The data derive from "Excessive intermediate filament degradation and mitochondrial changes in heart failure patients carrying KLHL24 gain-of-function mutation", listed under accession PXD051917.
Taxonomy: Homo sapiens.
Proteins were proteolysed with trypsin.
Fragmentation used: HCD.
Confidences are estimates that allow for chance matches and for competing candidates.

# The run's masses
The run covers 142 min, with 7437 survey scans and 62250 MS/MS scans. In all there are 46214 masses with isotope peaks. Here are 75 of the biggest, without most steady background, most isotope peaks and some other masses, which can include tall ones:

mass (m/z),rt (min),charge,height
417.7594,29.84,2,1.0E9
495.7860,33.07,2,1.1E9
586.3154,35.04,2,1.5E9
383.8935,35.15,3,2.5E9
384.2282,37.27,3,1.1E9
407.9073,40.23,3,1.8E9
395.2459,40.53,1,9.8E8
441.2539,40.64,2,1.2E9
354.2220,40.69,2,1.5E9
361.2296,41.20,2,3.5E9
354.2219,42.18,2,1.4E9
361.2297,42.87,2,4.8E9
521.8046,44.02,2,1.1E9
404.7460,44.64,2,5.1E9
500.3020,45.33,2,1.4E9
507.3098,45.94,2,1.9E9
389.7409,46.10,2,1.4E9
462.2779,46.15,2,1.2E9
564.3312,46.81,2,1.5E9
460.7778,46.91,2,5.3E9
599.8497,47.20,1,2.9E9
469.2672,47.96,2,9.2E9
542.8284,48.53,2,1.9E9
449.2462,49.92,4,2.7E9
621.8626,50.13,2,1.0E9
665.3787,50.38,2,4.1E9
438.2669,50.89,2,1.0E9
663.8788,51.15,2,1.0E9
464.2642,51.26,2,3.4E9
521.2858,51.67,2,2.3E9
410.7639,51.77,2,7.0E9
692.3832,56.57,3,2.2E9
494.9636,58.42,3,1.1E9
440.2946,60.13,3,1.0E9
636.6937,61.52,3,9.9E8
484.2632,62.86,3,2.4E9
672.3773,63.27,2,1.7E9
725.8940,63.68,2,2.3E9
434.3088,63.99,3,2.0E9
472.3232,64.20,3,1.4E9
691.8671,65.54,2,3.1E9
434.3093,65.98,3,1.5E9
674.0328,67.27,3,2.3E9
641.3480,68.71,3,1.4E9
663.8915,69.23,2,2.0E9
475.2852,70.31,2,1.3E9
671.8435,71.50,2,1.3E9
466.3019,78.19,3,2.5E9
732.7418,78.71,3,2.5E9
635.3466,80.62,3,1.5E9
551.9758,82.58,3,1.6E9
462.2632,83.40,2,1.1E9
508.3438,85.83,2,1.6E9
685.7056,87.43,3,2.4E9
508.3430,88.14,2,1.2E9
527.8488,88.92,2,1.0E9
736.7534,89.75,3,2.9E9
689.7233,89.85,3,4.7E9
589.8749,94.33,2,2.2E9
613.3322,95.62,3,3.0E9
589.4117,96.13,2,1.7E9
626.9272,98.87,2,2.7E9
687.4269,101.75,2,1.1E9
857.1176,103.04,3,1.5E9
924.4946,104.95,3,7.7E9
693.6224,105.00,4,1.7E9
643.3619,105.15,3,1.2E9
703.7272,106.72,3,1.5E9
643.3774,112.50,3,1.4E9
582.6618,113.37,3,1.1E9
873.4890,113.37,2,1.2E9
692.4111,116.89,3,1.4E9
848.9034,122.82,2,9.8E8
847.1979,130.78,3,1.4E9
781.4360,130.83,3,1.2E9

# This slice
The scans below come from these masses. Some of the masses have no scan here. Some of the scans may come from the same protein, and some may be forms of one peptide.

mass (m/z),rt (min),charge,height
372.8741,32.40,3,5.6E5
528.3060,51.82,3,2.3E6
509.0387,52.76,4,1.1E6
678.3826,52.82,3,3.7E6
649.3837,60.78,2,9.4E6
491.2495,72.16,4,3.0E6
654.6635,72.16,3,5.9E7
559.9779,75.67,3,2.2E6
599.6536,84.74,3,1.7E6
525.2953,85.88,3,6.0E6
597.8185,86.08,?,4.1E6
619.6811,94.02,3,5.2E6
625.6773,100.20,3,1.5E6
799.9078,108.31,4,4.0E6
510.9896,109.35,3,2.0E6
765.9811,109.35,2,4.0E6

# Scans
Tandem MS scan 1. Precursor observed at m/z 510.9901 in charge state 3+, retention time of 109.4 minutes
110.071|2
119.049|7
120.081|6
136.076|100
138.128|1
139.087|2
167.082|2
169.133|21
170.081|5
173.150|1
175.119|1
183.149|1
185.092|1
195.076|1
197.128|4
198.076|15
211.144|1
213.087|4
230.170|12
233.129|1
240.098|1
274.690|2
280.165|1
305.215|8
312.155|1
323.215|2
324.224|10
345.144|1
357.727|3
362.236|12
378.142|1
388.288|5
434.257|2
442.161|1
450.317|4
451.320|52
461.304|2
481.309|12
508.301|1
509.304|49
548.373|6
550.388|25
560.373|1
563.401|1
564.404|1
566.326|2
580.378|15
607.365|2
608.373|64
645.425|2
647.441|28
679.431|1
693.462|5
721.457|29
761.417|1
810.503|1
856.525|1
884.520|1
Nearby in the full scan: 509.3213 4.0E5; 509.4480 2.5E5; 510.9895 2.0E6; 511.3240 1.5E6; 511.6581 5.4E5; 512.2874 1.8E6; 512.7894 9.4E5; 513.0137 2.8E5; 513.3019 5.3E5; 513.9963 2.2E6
Annotation: 451.320 y(1) +K(+304.21) | 550.388 y(2) +V | 647.441 y(3) +P | 324.224 y(3)^2 | 810.503 y(4) +Y | 362.236 b(1) +(+304.21)-G | 509.304 b(2) +F | 608.373 b(3) +V | 721.457 b(4) +L | 884.520 b(5) +Y | 481.309 a(2) | 580.378 a(3) | 693.462 a(4) | 856.525 a(5) | 169.133 internal PV-CO | 197.128 internal PV | 120.081 imm F | 136.076 imm Y | 305.215 tag ion
First choice: (+304.21)-GFVLYPVK(+304.21)
Confidence: very high, 99%

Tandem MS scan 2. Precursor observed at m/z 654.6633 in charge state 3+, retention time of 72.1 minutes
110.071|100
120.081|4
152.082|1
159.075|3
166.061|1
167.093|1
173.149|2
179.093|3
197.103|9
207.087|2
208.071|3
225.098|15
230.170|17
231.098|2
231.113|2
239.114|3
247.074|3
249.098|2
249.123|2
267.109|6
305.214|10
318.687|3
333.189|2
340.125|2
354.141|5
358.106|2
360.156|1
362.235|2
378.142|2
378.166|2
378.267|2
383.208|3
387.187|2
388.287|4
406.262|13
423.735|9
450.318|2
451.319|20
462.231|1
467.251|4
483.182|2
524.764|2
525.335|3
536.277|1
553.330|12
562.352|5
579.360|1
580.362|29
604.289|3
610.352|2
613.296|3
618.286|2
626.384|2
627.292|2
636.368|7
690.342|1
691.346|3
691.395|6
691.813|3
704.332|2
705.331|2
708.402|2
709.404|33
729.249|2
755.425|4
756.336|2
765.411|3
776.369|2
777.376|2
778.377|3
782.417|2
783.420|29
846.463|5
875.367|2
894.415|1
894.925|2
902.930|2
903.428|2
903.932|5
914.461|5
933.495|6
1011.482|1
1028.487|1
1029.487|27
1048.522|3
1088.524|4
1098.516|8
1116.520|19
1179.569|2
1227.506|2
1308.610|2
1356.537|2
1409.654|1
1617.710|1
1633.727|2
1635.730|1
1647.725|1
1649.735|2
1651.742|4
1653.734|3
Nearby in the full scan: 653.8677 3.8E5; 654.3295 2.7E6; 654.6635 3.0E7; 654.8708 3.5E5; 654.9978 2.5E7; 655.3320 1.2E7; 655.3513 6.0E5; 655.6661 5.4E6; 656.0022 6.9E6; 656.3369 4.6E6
Annotation: 451.319 y(1) +K(+304.21) | 580.362 y(2) +E | 709.404 y(3) +E | 846.463 y(4) +H | 423.735 y(4)^2 | 933.495 y(5) +S | 467.251 y(5)^2 | 1048.522 y(6) +D | 524.764 y(6)^2 | 1179.569 y(7) +M | 1308.610 y(8) +E | 1409.654 y(9) +T | 705.331 y(9)^2 | 406.262 b(1) +(+304.21)-T | 553.330 b(2) +F | 783.420 b(4) +TE | 914.461 b(5) +M | 1029.487 b(6) +D | 1116.520 b(7) +S | 627.292 b(8)^2 +H | 691.813 b(9)^2 +E | 756.336 b(10)^2 +E | 562.352 y(2)-H2O | 691.395 y(3)-H2O | 636.368 b(3)-H2O | 765.411 b(4)-H2O | 1011.482 b(6)-H2O | 1098.516 b(7)-H2O | 618.286 b(8)-H2O^2 | 378.267 a(1) | 525.335 a(2) | 626.384 a(3) | 755.425 a(4) | 1088.524 a(7) | 197.103 internal SH-CO | 207.087 internal SH-H2O | 225.098 internal SH | 231.098 internal TE | 231.113 internal FT-H2O | 239.114 internal HE-CO | 247.074 internal MD | 249.098 internal HE-H2O | 249.123 internal FT | 267.109 internal HE | 340.125 internal DSH | 354.141 internal SHE | 360.156 internal FTE-H2O | 378.166 internal FTE | 483.182 internal SHEE | 110.071 imm H | 120.081 imm F | 305.214 tag ion
First choice: (+304.21)-TFTEMDSHEEK(+304.21)
Confidence: very high, 99%

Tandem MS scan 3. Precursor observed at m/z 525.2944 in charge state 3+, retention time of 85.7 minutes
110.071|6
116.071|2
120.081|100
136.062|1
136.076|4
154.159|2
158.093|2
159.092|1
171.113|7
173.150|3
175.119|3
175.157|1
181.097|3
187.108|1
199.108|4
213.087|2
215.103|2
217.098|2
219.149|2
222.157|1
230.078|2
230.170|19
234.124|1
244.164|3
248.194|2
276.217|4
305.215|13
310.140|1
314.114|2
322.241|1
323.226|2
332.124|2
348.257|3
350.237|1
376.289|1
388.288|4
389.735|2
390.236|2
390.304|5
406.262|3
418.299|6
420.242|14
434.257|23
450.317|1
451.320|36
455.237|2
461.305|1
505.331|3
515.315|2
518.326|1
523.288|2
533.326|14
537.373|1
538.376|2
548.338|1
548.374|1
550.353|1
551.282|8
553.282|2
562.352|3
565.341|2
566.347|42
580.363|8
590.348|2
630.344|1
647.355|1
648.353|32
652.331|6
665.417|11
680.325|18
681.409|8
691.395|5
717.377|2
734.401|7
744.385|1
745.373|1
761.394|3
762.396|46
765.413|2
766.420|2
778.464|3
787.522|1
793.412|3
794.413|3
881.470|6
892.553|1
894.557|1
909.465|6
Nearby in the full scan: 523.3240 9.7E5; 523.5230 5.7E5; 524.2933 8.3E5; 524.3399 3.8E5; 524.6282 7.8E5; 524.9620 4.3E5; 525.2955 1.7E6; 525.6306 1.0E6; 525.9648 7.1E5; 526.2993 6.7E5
Annotation: 451.320 y(1) +K(+304.21) | 566.347 y(2) +D | 665.417 y(3) +V | 434.257 b(1) +(+304.21)-E | 533.326 b(2) +V | 648.353 b(3) +D | 762.396 b(4) +N | 909.465 b(5) +F | 548.338 y(2)-H2O | 515.315 b(2)-H2O | 630.344 b(3)-H2O | 744.385 b(4)-H2O | 745.373 b(4)-NH3 | 406.262 a(1) | 505.331 a(2) | 734.401 a(4) | 881.470 a(5) | 187.108 internal VD-CO | 215.103 internal VD | 230.078 internal DN | 120.081 imm F | 305.215 tag ion
First choice: (+304.21)-EVDNFVDK(+304.21)
Confidence: very high, 99%

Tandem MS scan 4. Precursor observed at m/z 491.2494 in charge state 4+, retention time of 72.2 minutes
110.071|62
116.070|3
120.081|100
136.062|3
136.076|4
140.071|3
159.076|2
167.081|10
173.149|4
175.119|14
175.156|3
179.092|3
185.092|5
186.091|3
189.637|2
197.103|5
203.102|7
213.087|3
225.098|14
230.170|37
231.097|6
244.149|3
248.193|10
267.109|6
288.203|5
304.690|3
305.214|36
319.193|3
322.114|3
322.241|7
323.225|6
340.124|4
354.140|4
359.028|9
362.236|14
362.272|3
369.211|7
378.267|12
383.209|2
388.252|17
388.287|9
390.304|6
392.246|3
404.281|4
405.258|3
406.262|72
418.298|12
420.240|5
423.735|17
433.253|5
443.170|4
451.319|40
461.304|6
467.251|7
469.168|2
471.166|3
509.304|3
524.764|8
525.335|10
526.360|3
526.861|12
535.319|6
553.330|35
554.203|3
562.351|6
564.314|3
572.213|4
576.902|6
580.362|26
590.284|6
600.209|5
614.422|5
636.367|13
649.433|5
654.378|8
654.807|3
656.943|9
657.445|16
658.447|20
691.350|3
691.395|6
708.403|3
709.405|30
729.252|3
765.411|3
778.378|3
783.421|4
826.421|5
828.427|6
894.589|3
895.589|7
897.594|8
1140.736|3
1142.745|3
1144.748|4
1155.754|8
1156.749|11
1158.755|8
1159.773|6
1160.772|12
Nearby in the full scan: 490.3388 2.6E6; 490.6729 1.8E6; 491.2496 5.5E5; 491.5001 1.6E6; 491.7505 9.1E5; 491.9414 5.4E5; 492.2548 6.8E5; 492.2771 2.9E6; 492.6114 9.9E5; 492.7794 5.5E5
The same neutral mass as scan 2, in a different charge state and at about the same time. Recurring here: scan 2's b(2), b(4), y(1), y(2), y(3), y(4)^2, y(5)^2 and y(6)^2.
Annotation: 451.319 y(1) +K(+304.21) | 580.362 y(2) +E | 709.405 y(3) +E | 423.735 y(4)^2 +H | 467.251 y(5)^2 +S | 524.764 y(6)^2 +D | 590.284 y(7)^2 +M | 654.807 y(8)^2 +E | 406.262 b(1) +(+304.21)-T | 553.330 b(2) +F | 654.378 b(3) +T | 783.421 b(4) +E | 562.351 y(2)-H2O | 691.395 y(3)-H2O | 535.319 b(2)-H2O | 636.367 b(3)-H2O | 765.411 b(4)-H2O | 378.267 a(1) | 525.335 a(2) | 197.103 internal SH-CO | 203.102 internal TE-CO | 213.087 internal TE-H2O | 225.098 internal SH | 231.097 internal TE | 267.109 internal HE | 322.114 internal DSH-H2O | 340.124 internal DSH | 354.140 internal SHE | 469.168 internal DSHE | 471.166 internal MDSH | 110.071 imm H | 120.081 imm F | 305.214 tag ion
First choice: (+304.21)-TFTEMDSHEEK(+304.21)
Confidence: very high, 99%

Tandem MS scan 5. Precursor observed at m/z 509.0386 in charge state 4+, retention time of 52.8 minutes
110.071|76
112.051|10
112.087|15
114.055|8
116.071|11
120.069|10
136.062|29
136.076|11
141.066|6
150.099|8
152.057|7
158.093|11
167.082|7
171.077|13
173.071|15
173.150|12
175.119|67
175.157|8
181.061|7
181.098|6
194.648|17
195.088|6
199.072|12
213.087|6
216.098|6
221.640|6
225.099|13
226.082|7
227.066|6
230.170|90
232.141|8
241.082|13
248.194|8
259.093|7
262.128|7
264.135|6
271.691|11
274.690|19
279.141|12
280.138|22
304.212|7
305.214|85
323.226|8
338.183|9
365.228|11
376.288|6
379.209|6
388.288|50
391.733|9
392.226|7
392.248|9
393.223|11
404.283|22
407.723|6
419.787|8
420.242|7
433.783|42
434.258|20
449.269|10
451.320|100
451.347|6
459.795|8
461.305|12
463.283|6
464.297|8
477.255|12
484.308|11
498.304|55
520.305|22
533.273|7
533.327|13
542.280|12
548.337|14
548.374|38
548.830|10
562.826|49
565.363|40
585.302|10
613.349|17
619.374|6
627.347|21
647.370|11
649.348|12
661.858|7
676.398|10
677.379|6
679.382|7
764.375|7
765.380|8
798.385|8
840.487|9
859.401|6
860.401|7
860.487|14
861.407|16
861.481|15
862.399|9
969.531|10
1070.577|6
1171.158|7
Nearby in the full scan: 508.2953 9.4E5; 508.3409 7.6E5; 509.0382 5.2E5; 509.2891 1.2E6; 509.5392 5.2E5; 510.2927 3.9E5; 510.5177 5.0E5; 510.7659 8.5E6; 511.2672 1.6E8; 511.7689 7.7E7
Annotation: 451.320 y(1) +K(+304.21) | 565.363 y(2) +N | 434.258 b(1) +(+304.21)-E | 433.783 b(2)^2 +K(+304.21) | 498.304 b(3)^2 +E | 562.826 b(4)^2 +E | 627.347 b(5)^2 +E | 548.337 y(2)-NH3 | 676.398 y(3)-NH3 | 661.858 b(6)-H2O^2 | 305.214 tag ion
First choice: (+304.21)-EK(+304.21)EEESQNK(+304.21)
Confidence: very high, 99%

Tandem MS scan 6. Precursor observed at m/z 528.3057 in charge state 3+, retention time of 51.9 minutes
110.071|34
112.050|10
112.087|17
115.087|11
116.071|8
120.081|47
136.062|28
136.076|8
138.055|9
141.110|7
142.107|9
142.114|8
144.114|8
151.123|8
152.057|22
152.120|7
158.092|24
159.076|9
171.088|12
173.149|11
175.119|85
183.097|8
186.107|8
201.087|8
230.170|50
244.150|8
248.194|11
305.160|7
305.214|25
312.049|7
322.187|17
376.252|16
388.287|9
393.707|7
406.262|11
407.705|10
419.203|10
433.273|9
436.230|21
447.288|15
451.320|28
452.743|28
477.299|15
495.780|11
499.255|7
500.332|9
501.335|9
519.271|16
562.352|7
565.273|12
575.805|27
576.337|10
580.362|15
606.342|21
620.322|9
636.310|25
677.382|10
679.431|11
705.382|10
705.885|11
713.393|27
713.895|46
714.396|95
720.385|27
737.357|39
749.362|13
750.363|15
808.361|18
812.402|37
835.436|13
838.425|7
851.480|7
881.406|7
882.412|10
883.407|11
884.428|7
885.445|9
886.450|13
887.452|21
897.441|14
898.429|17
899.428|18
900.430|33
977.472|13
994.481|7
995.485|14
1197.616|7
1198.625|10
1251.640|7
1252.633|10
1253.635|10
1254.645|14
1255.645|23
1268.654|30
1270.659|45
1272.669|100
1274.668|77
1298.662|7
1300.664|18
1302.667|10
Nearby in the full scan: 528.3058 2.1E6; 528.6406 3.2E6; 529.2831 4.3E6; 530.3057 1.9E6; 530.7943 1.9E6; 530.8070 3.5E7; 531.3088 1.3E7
Annotation: 451.320 y(1) +K(+304.21) | 580.362 y(2) +E | 679.431 y(3) +V | 851.480 y(5) +GD | 376.252 b(1) +(+304.21)-A | 447.288 b(2) +A | 576.337 b(3) +E | 452.743 b(6)^2 +RGD | 562.352 y(2)-H2O | 495.780 y(6)-NH3^2 | 887.452 b(6)-NH3 | 112.087 imm R-NH3 | 305.214 tag ion
First choice: (+304.21)-AAERGDVEK(+304.21)
Confidence: high, 90%

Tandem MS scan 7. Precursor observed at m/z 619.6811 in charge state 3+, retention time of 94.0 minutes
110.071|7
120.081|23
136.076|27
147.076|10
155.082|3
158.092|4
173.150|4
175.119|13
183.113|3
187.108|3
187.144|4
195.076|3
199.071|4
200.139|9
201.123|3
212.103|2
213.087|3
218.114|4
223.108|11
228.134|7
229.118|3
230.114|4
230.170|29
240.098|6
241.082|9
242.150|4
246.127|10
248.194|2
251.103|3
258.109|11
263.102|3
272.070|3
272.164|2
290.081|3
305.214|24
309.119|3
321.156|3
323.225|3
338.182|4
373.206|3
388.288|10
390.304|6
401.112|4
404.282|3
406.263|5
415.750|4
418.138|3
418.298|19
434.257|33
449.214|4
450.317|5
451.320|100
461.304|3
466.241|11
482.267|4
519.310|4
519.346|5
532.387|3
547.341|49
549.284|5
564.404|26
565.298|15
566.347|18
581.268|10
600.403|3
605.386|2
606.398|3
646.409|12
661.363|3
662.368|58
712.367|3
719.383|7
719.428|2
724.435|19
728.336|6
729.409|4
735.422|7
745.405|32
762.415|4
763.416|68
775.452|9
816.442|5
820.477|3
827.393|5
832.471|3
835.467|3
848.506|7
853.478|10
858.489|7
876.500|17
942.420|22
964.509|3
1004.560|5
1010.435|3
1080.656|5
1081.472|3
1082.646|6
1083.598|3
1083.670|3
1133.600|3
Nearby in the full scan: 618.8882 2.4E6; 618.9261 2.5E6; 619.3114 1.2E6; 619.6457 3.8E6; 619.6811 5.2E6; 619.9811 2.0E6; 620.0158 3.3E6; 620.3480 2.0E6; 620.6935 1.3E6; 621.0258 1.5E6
Annotation: 451.320 y(1) +K(+304.21) | 564.404 y(2) +I | 724.435 y(3) +C(+57.02) | 853.478 y(4) +E | 434.257 b(1) +(+304.21)-E | 547.341 b(2) +L | 662.368 b(3) +D | 763.416 b(4) +T | 876.500 b(5) +I | 1004.560 b(6) +Q | 1133.600 b(7) +E | 835.467 y(4)-H2O | 964.509 y(5)-NH3 | 482.267 y(5)-H2O^2 | 745.405 b(4)-H2O | 858.489 b(5)-H2O | 406.263 a(1) | 519.346 a(2) | 735.422 a(4) | 848.506 a(5) | 201.123 internal LD-CO | 229.118 internal LD | 230.114 internal QE-CO | 240.098 internal QE-H2O | 242.150 internal IQ | 258.109 internal QE | 272.070 internal EC(+57.02)-H2O | 290.081 internal EC(+57.02) | 418.138 internal QEC(+57.02) | 305.214 tag ion
First choice: (+304.21)-ELDTIQEC(+57.02)IK(+304.21)
Confidence: very high, 99%

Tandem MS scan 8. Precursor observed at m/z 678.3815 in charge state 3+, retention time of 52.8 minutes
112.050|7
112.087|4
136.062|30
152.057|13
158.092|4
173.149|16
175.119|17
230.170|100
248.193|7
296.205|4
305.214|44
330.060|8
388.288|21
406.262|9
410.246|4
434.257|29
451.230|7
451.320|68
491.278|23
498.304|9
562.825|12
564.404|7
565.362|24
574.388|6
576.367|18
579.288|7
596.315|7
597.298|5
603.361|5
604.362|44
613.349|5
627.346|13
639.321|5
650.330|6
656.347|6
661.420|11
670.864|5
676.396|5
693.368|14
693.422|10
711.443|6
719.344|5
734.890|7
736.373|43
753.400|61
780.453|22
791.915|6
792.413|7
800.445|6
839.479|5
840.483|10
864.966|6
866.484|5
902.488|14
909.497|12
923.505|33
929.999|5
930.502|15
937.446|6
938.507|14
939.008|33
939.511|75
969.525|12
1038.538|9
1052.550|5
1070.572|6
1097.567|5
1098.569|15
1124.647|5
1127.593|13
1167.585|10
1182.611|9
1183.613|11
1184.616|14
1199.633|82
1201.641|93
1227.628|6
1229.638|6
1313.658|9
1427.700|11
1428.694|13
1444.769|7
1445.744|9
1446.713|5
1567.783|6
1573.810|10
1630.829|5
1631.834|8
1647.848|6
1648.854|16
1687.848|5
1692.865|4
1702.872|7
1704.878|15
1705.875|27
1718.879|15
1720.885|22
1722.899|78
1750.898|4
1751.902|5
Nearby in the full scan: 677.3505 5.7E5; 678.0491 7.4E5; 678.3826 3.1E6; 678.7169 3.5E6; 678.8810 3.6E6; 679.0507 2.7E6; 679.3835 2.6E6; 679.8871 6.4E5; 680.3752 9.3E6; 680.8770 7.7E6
Same neutral mass as scan 5, in a different charge state and at about the same time. Shared peaks include that scan's b(1), b(3)^2, b(4)^2, b(5)^2, y(1) and y(2).
Annotation: 451.320 y(1) +K(+304.21) | 565.362 y(2) +N | 693.422 y(3) +Q | 780.453 y(4) +S | 909.497 y(5) +E | 1038.538 y(6) +E | 1167.585 y(7) +E | 800.445 y(8)^2 +K(+304.21) | 434.257 b(1) +(+304.21)-E | 498.304 b(3)^2 +K(+304.21)E | 1124.647 b(4) +E | 562.825 b(4)^2 | 627.346 b(5)^2 +E | 670.864 b(6)^2 +S | 734.890 b(7)^2 +Q | 791.915 b(8)^2 +N | 676.396 y(3)-NH3 | 406.262 a(1) | 305.214 tag ion | 792.413 b(8)^2+i
First choice: (+304.21)-EK(+304.21)EEESQNK(+304.21)
Confidence: very high, 99%
Probable second peptide in the scan: (+304.21)-EGIPPQQQR/2 at m/z 678.88, with 175.119 y(1) | 491.278 b(2) | 604.362 b(3) | 656.347 y(5) | 753.400 y(6) | 866.484 y(7) | 923.505 y(8)

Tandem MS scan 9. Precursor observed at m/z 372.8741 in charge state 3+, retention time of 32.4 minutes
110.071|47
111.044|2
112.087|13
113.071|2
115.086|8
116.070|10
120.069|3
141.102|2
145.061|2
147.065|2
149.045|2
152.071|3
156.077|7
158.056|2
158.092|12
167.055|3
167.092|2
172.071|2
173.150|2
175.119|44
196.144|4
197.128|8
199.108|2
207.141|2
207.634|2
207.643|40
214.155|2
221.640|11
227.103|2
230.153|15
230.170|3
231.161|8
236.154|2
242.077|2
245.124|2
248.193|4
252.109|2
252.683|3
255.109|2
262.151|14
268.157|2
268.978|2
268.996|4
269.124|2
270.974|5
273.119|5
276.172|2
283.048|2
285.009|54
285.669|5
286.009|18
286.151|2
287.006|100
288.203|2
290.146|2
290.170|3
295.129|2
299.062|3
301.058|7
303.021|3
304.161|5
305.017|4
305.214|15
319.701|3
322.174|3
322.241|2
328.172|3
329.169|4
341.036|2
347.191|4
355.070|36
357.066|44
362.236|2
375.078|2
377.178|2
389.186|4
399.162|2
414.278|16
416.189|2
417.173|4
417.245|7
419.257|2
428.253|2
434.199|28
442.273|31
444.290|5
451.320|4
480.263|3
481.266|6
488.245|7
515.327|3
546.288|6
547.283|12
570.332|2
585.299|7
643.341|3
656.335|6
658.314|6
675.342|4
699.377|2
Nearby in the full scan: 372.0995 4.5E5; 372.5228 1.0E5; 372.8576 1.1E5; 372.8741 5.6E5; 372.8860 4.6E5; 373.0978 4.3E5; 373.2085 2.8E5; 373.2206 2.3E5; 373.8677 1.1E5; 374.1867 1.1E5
Annotation: 175.119 y(1) +R | 290.146 y(2) +D | 377.178 y(3) +S | 434.199 y(4) +G | 547.283 y(5) +I | 675.342 y(6) +Q | 442.273 b(1) +(+304.21)-H | 221.640 b(1)^2 | 570.332 b(2) +Q | 285.669 b(2)^2 | 158.092 y(1)-NH3 | 273.119 y(2)-NH3 | 416.189 y(4)-H2O | 417.173 y(4)-NH3 | 658.314 y(6)-NH3 | 329.169 y(6)-H2O^2 | 414.278 a(1) | 110.071 imm H | 112.087 imm R-NH3 | 305.214 tag ion
First choice: (+304.21)-HQIGSDR
Confidence: very high, 99%

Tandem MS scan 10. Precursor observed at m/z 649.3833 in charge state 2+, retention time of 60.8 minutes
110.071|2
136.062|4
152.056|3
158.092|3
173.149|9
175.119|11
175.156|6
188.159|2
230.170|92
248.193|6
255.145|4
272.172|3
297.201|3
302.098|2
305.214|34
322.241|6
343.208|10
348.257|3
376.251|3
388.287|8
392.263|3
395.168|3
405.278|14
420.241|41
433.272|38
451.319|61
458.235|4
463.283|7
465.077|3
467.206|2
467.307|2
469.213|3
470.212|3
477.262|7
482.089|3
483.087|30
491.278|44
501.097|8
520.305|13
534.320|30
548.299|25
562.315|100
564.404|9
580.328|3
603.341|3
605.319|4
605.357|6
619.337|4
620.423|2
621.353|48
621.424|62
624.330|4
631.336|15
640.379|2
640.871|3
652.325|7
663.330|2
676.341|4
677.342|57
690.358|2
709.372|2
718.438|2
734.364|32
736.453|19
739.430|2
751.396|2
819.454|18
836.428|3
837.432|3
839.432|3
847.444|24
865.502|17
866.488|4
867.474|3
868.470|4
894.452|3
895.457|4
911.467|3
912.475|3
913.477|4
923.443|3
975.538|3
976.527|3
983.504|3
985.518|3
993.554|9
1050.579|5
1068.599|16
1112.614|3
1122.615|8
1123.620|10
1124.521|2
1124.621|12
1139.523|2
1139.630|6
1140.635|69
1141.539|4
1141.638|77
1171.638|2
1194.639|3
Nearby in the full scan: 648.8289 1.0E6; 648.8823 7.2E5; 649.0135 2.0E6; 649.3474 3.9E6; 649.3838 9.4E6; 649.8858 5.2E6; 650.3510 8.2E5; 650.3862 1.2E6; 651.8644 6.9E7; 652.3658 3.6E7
Annotation: 451.319 y(1) +K(+304.21) | 621.424 y(3) +AV | 736.453 y(4) +D | 420.241 b(1) +(+304.21)-D | 491.278 b(2) +A | 562.315 b(3) +A | 677.342 b(4) +D | 847.444 b(6) +AV | 718.438 y(4)-H2O | 463.283 a(2) | 534.320 a(3) | 819.454 a(6) | 640.379 parent-H2O^2 | 640.871 parent-NH3^2 | 305.214 tag ion
First choice: (+304.21)-DAADAVK(+304.21)
Confidence: moderate, 75%

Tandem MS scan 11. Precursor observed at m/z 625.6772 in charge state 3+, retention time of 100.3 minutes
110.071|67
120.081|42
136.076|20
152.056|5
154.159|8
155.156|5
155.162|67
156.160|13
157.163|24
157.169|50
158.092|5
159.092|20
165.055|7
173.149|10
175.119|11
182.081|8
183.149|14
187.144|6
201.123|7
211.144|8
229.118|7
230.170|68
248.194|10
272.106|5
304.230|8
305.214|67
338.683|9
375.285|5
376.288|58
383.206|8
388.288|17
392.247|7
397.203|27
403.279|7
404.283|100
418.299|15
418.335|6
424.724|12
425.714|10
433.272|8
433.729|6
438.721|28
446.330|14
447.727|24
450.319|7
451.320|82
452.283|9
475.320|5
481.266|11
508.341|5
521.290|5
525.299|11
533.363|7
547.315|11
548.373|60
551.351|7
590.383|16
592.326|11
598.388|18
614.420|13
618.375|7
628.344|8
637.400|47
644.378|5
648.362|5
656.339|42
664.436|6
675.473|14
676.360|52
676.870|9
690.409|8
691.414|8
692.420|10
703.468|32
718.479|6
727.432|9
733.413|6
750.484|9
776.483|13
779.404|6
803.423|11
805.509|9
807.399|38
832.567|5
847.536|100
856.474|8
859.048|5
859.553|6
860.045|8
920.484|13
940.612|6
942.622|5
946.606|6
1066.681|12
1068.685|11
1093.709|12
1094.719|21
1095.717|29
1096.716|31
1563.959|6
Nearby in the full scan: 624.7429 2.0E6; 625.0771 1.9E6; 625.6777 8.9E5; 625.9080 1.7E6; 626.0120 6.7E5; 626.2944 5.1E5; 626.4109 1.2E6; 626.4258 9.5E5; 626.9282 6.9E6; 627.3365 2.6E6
Annotation: 451.320 y(1) +K(+304.21) | 598.388 y(2) +F | 727.432 y(3) +E | 856.474 y(4) +E | 433.272 b(1) +(+304.21)-Q | 547.315 b(2) +N | 676.360 b(3) +E | 807.399 b(4) +M | 920.484 b(5) +I | 656.339 y(8)-NH3^2 | 648.362 a(3) | 779.404 a(4) | 120.081 imm F | 305.214 tag ion
First choice: (+304.21)-QNEMIVEEFK(+304.21)
Confidence: very high, 99%

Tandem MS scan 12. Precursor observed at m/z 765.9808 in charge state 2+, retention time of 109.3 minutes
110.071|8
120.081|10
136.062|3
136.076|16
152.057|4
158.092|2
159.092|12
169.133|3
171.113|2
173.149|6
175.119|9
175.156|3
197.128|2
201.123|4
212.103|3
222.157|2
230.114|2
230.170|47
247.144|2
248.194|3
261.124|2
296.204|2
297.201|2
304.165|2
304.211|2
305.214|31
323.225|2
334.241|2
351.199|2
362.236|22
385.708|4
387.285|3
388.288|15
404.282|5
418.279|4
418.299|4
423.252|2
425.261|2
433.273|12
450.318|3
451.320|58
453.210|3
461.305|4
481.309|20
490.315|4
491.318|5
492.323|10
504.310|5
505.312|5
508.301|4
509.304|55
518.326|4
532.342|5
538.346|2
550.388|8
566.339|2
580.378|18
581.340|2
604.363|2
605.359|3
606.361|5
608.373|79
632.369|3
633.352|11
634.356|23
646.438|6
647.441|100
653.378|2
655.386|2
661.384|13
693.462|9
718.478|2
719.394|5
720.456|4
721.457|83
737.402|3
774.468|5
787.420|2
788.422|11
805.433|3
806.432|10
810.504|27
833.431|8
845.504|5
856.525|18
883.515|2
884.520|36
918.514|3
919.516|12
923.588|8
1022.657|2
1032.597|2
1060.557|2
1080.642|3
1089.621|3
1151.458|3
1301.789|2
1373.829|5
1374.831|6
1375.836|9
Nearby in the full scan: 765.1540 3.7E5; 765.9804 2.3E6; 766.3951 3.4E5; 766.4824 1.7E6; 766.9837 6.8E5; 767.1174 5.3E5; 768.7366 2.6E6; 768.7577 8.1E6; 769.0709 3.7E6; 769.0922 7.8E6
Same neutral mass as scan 1, at another charge and at about the same time. Shared peaks include scan 1's b(2), b(3), b(4), b(5), y(1), y(2), y(3) and y(4).
Annotation: 451.320 y(1) +K(+304.21) | 550.388 y(2) +V | 647.441 y(3) +P | 810.504 y(4) +Y | 923.588 y(5) +L | 1022.657 y(6) +V | 362.236 b(1) +(+304.21)-G | 509.304 b(2) +F | 608.373 b(3) +V | 721.457 b(4) +L | 884.520 b(5) +Y | 1080.642 b(7) +PV | 334.241 a(1) | 481.309 a(2) | 580.378 a(3) | 693.462 a(4) | 856.525 a(5) | 169.133 internal PV-CO | 197.128 internal PV | 247.144 internal FV | 261.124 internal YP | 120.081 imm F | 136.076 imm Y | 305.214 tag ion
First choice: (+304.21)-GFVLYPVK(+304.21)
Confidence: very high, 99%

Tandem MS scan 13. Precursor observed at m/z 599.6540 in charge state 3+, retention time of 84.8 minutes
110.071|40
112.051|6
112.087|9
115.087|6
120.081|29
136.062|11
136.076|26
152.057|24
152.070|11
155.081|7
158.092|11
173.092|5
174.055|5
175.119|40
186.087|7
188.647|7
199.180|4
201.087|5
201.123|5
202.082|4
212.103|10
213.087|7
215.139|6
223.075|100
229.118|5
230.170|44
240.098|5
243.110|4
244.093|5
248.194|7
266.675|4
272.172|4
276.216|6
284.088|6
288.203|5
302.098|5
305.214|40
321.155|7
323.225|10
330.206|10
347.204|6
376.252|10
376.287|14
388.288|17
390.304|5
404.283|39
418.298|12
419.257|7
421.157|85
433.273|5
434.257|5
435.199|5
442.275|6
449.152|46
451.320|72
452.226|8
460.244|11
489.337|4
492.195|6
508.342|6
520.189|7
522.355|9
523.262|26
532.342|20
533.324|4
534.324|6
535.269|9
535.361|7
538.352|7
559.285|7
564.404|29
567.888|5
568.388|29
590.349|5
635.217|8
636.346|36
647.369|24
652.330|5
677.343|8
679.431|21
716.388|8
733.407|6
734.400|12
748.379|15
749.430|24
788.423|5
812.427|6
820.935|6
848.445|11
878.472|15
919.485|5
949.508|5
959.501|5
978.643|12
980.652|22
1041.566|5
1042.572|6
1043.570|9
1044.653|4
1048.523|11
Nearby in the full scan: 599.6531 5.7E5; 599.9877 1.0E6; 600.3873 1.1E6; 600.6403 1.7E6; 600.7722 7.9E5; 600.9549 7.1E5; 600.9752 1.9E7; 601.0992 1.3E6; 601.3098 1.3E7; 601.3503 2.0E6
Annotation: 175.119 y(1) +R | 452.226 y(3) +NY | 523.262 y(4) +A | 636.346 y(5) +L | 749.430 y(6) +I | 878.472 y(7) +E | 949.508 y(8) +A | 404.283 b(1) +(+304.21)-V | 532.342 b(2) +Q | 647.369 b(3) +D | 734.400 b(4) +S | 848.445 b(5) +N | 919.485 b(6) +A | 1048.523 b(7) +E | 158.092 y(1)-NH3 | 321.155 y(2)-NH3 | 435.199 y(3)-NH3 | 716.388 b(4)-H2O | 376.287 a(1) | 112.087 imm R-NH3 | 136.076 imm Y | 305.214 tag ion
First choice: (+304.21)-VQDSNAEILANYR
Confidence: very high, 99%

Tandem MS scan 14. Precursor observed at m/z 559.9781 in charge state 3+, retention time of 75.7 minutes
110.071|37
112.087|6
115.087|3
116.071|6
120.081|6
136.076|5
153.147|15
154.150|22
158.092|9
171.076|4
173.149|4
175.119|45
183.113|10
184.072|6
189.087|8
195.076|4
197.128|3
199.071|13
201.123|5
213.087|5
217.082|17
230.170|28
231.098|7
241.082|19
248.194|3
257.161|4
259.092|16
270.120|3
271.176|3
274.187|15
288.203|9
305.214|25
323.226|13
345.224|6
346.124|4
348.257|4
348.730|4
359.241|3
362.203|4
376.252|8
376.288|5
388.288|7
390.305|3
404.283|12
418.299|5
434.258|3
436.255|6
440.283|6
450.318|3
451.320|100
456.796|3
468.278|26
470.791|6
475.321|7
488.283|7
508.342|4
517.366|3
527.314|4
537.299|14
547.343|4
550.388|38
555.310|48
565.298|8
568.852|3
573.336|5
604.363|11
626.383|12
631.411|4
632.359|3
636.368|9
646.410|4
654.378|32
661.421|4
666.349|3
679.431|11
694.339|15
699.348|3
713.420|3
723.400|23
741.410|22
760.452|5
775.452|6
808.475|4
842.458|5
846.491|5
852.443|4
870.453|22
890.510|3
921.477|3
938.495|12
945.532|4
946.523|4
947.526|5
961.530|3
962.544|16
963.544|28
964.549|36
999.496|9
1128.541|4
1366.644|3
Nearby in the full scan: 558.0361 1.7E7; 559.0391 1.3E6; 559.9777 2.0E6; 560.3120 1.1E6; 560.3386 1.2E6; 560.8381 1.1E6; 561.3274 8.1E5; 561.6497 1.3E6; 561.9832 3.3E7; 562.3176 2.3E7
Annotation: 451.320 y(1) +K(+304.21) | 550.388 y(2) +V | 679.431 y(3) +E | 808.475 y(4) +E | 468.278 b(1) +(+304.21)-Y | 555.310 b(2) +S | 654.378 b(3) +V | 741.410 b(4) +S | 870.453 b(5) +E | 999.496 b(6) +E | 1128.541 b(7) +E | 661.421 y(3)-H2O | 537.299 b(2)-H2O | 636.368 b(3)-H2O | 723.400 b(4)-H2O | 852.443 b(5)-H2O | 440.283 a(1) | 527.314 a(2) | 626.383 a(3) | 713.420 a(4) | 842.458 a(5) | 346.124 internal SEE | 136.076 imm Y | 305.214 tag ion
First choice: (+304.21)-YSVSEEEVK(+304.21)
Confidence: very high, 99%

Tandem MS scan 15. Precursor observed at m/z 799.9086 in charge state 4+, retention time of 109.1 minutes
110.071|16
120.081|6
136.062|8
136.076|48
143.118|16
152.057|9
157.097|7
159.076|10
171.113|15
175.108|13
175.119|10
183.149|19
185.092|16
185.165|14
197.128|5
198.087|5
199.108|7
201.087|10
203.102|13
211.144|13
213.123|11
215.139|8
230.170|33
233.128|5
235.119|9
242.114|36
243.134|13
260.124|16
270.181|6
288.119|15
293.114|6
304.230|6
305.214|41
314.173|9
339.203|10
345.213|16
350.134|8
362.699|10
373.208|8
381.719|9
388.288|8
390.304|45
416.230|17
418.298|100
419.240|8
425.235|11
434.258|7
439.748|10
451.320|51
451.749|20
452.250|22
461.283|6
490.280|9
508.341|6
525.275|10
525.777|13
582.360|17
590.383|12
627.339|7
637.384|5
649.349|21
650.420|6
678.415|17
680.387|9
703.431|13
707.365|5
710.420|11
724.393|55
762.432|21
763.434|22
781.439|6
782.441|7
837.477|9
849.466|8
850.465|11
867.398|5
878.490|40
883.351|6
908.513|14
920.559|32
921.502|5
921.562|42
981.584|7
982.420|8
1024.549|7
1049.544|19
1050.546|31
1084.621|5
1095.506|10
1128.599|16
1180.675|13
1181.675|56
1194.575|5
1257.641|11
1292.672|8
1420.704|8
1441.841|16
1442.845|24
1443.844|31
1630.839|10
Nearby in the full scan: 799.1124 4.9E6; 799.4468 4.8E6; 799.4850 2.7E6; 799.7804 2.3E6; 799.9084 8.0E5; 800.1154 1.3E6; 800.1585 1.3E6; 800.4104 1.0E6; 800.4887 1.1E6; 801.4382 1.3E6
Annotation: 451.320 y(1) +K(+304.21) | 582.360 y(2) +M | 710.420 y(3) +Q | 434.258 b(1) +(+304.21)-E | 649.349 b(3) +NT | 762.432 b(4) +L | 707.365 b(10)^2 | 110.071 imm H | 305.214 tag ion
First choice: (+304.21)-ENTLVSEHAQRDQRETQC(+57.02)QMK(+304.21)
Confidence: high, 90%
Probable second peptide in the scan: (+304.21)-ESQISAEIELLPTNDK(+304.21)/3 at m/z 799.11, with 680.387 y(3) | 781.439 y(4) | 849.466 b(5) | 878.490 y(5) | 1049.544 b(7)

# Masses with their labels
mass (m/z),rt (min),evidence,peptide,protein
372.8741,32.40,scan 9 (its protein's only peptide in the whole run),(+304.21)-HQIGSDR,RLF (rests on one peptide)
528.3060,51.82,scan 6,(+304.21)-AAERGDVEK(+304.21),UACA
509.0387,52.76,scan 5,(+304.21)-EK(+304.21)EEESQNK(+304.21),UACA
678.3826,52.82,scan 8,(+304.21)-EK(+304.21)EEESQNK(+304.21),UACA
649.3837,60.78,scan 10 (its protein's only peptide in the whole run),(+304.21)-DAADAVK(+304.21) (uncertain),"CAMK4, if the peptide is right (rests on one peptide)"
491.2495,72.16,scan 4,(+304.21)-TFTEMDSHEEK(+304.21),ARCN1
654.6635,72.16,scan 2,(+304.21)-TFTEMDSHEEK(+304.21),ARCN1
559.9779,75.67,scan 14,(+304.21)-YSVSEEEVK(+304.21),UACA
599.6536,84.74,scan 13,(+304.21)-VQDSNAEILANYR,UACA
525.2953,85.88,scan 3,(+304.21)-EVDNFVDK(+304.21),ARCN1
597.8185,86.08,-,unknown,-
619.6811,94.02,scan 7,(+304.21)-ELDTIQEC(+57.02)IK(+304.21),UACA
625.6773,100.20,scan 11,(+304.21)-QNEMIVEEFK(+304.21),UACA
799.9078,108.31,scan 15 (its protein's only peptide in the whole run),(+304.21)-ENTLVSEHAQRDQRETQC(+57.02)QMK(+304.21),ANKRD30A (rests on one peptide)
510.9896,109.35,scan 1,(+304.21)-GFVLYPVK(+304.21),POLR2G
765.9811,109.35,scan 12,(+304.21)-GFVLYPVK(+304.21),POLR2G

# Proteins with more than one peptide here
- Scans 2, 3 and 4: 2 peptides of Coatomer subunit delta (ARCN1, P48444). These scans cover residues 132-142 and 234-241 of its 511 residues.
- Scans 5, 6, 7, 8, 11, 13 and 14: 6 peptides of Uveal autoantigen with coiled-coil domains and ankyrin repeats (UACA, Q9BZF9). These scans cover residues 41-49, 569-578, 942-954, 973-982, 1016-1024 and 1189-1197 of its 1416 residues.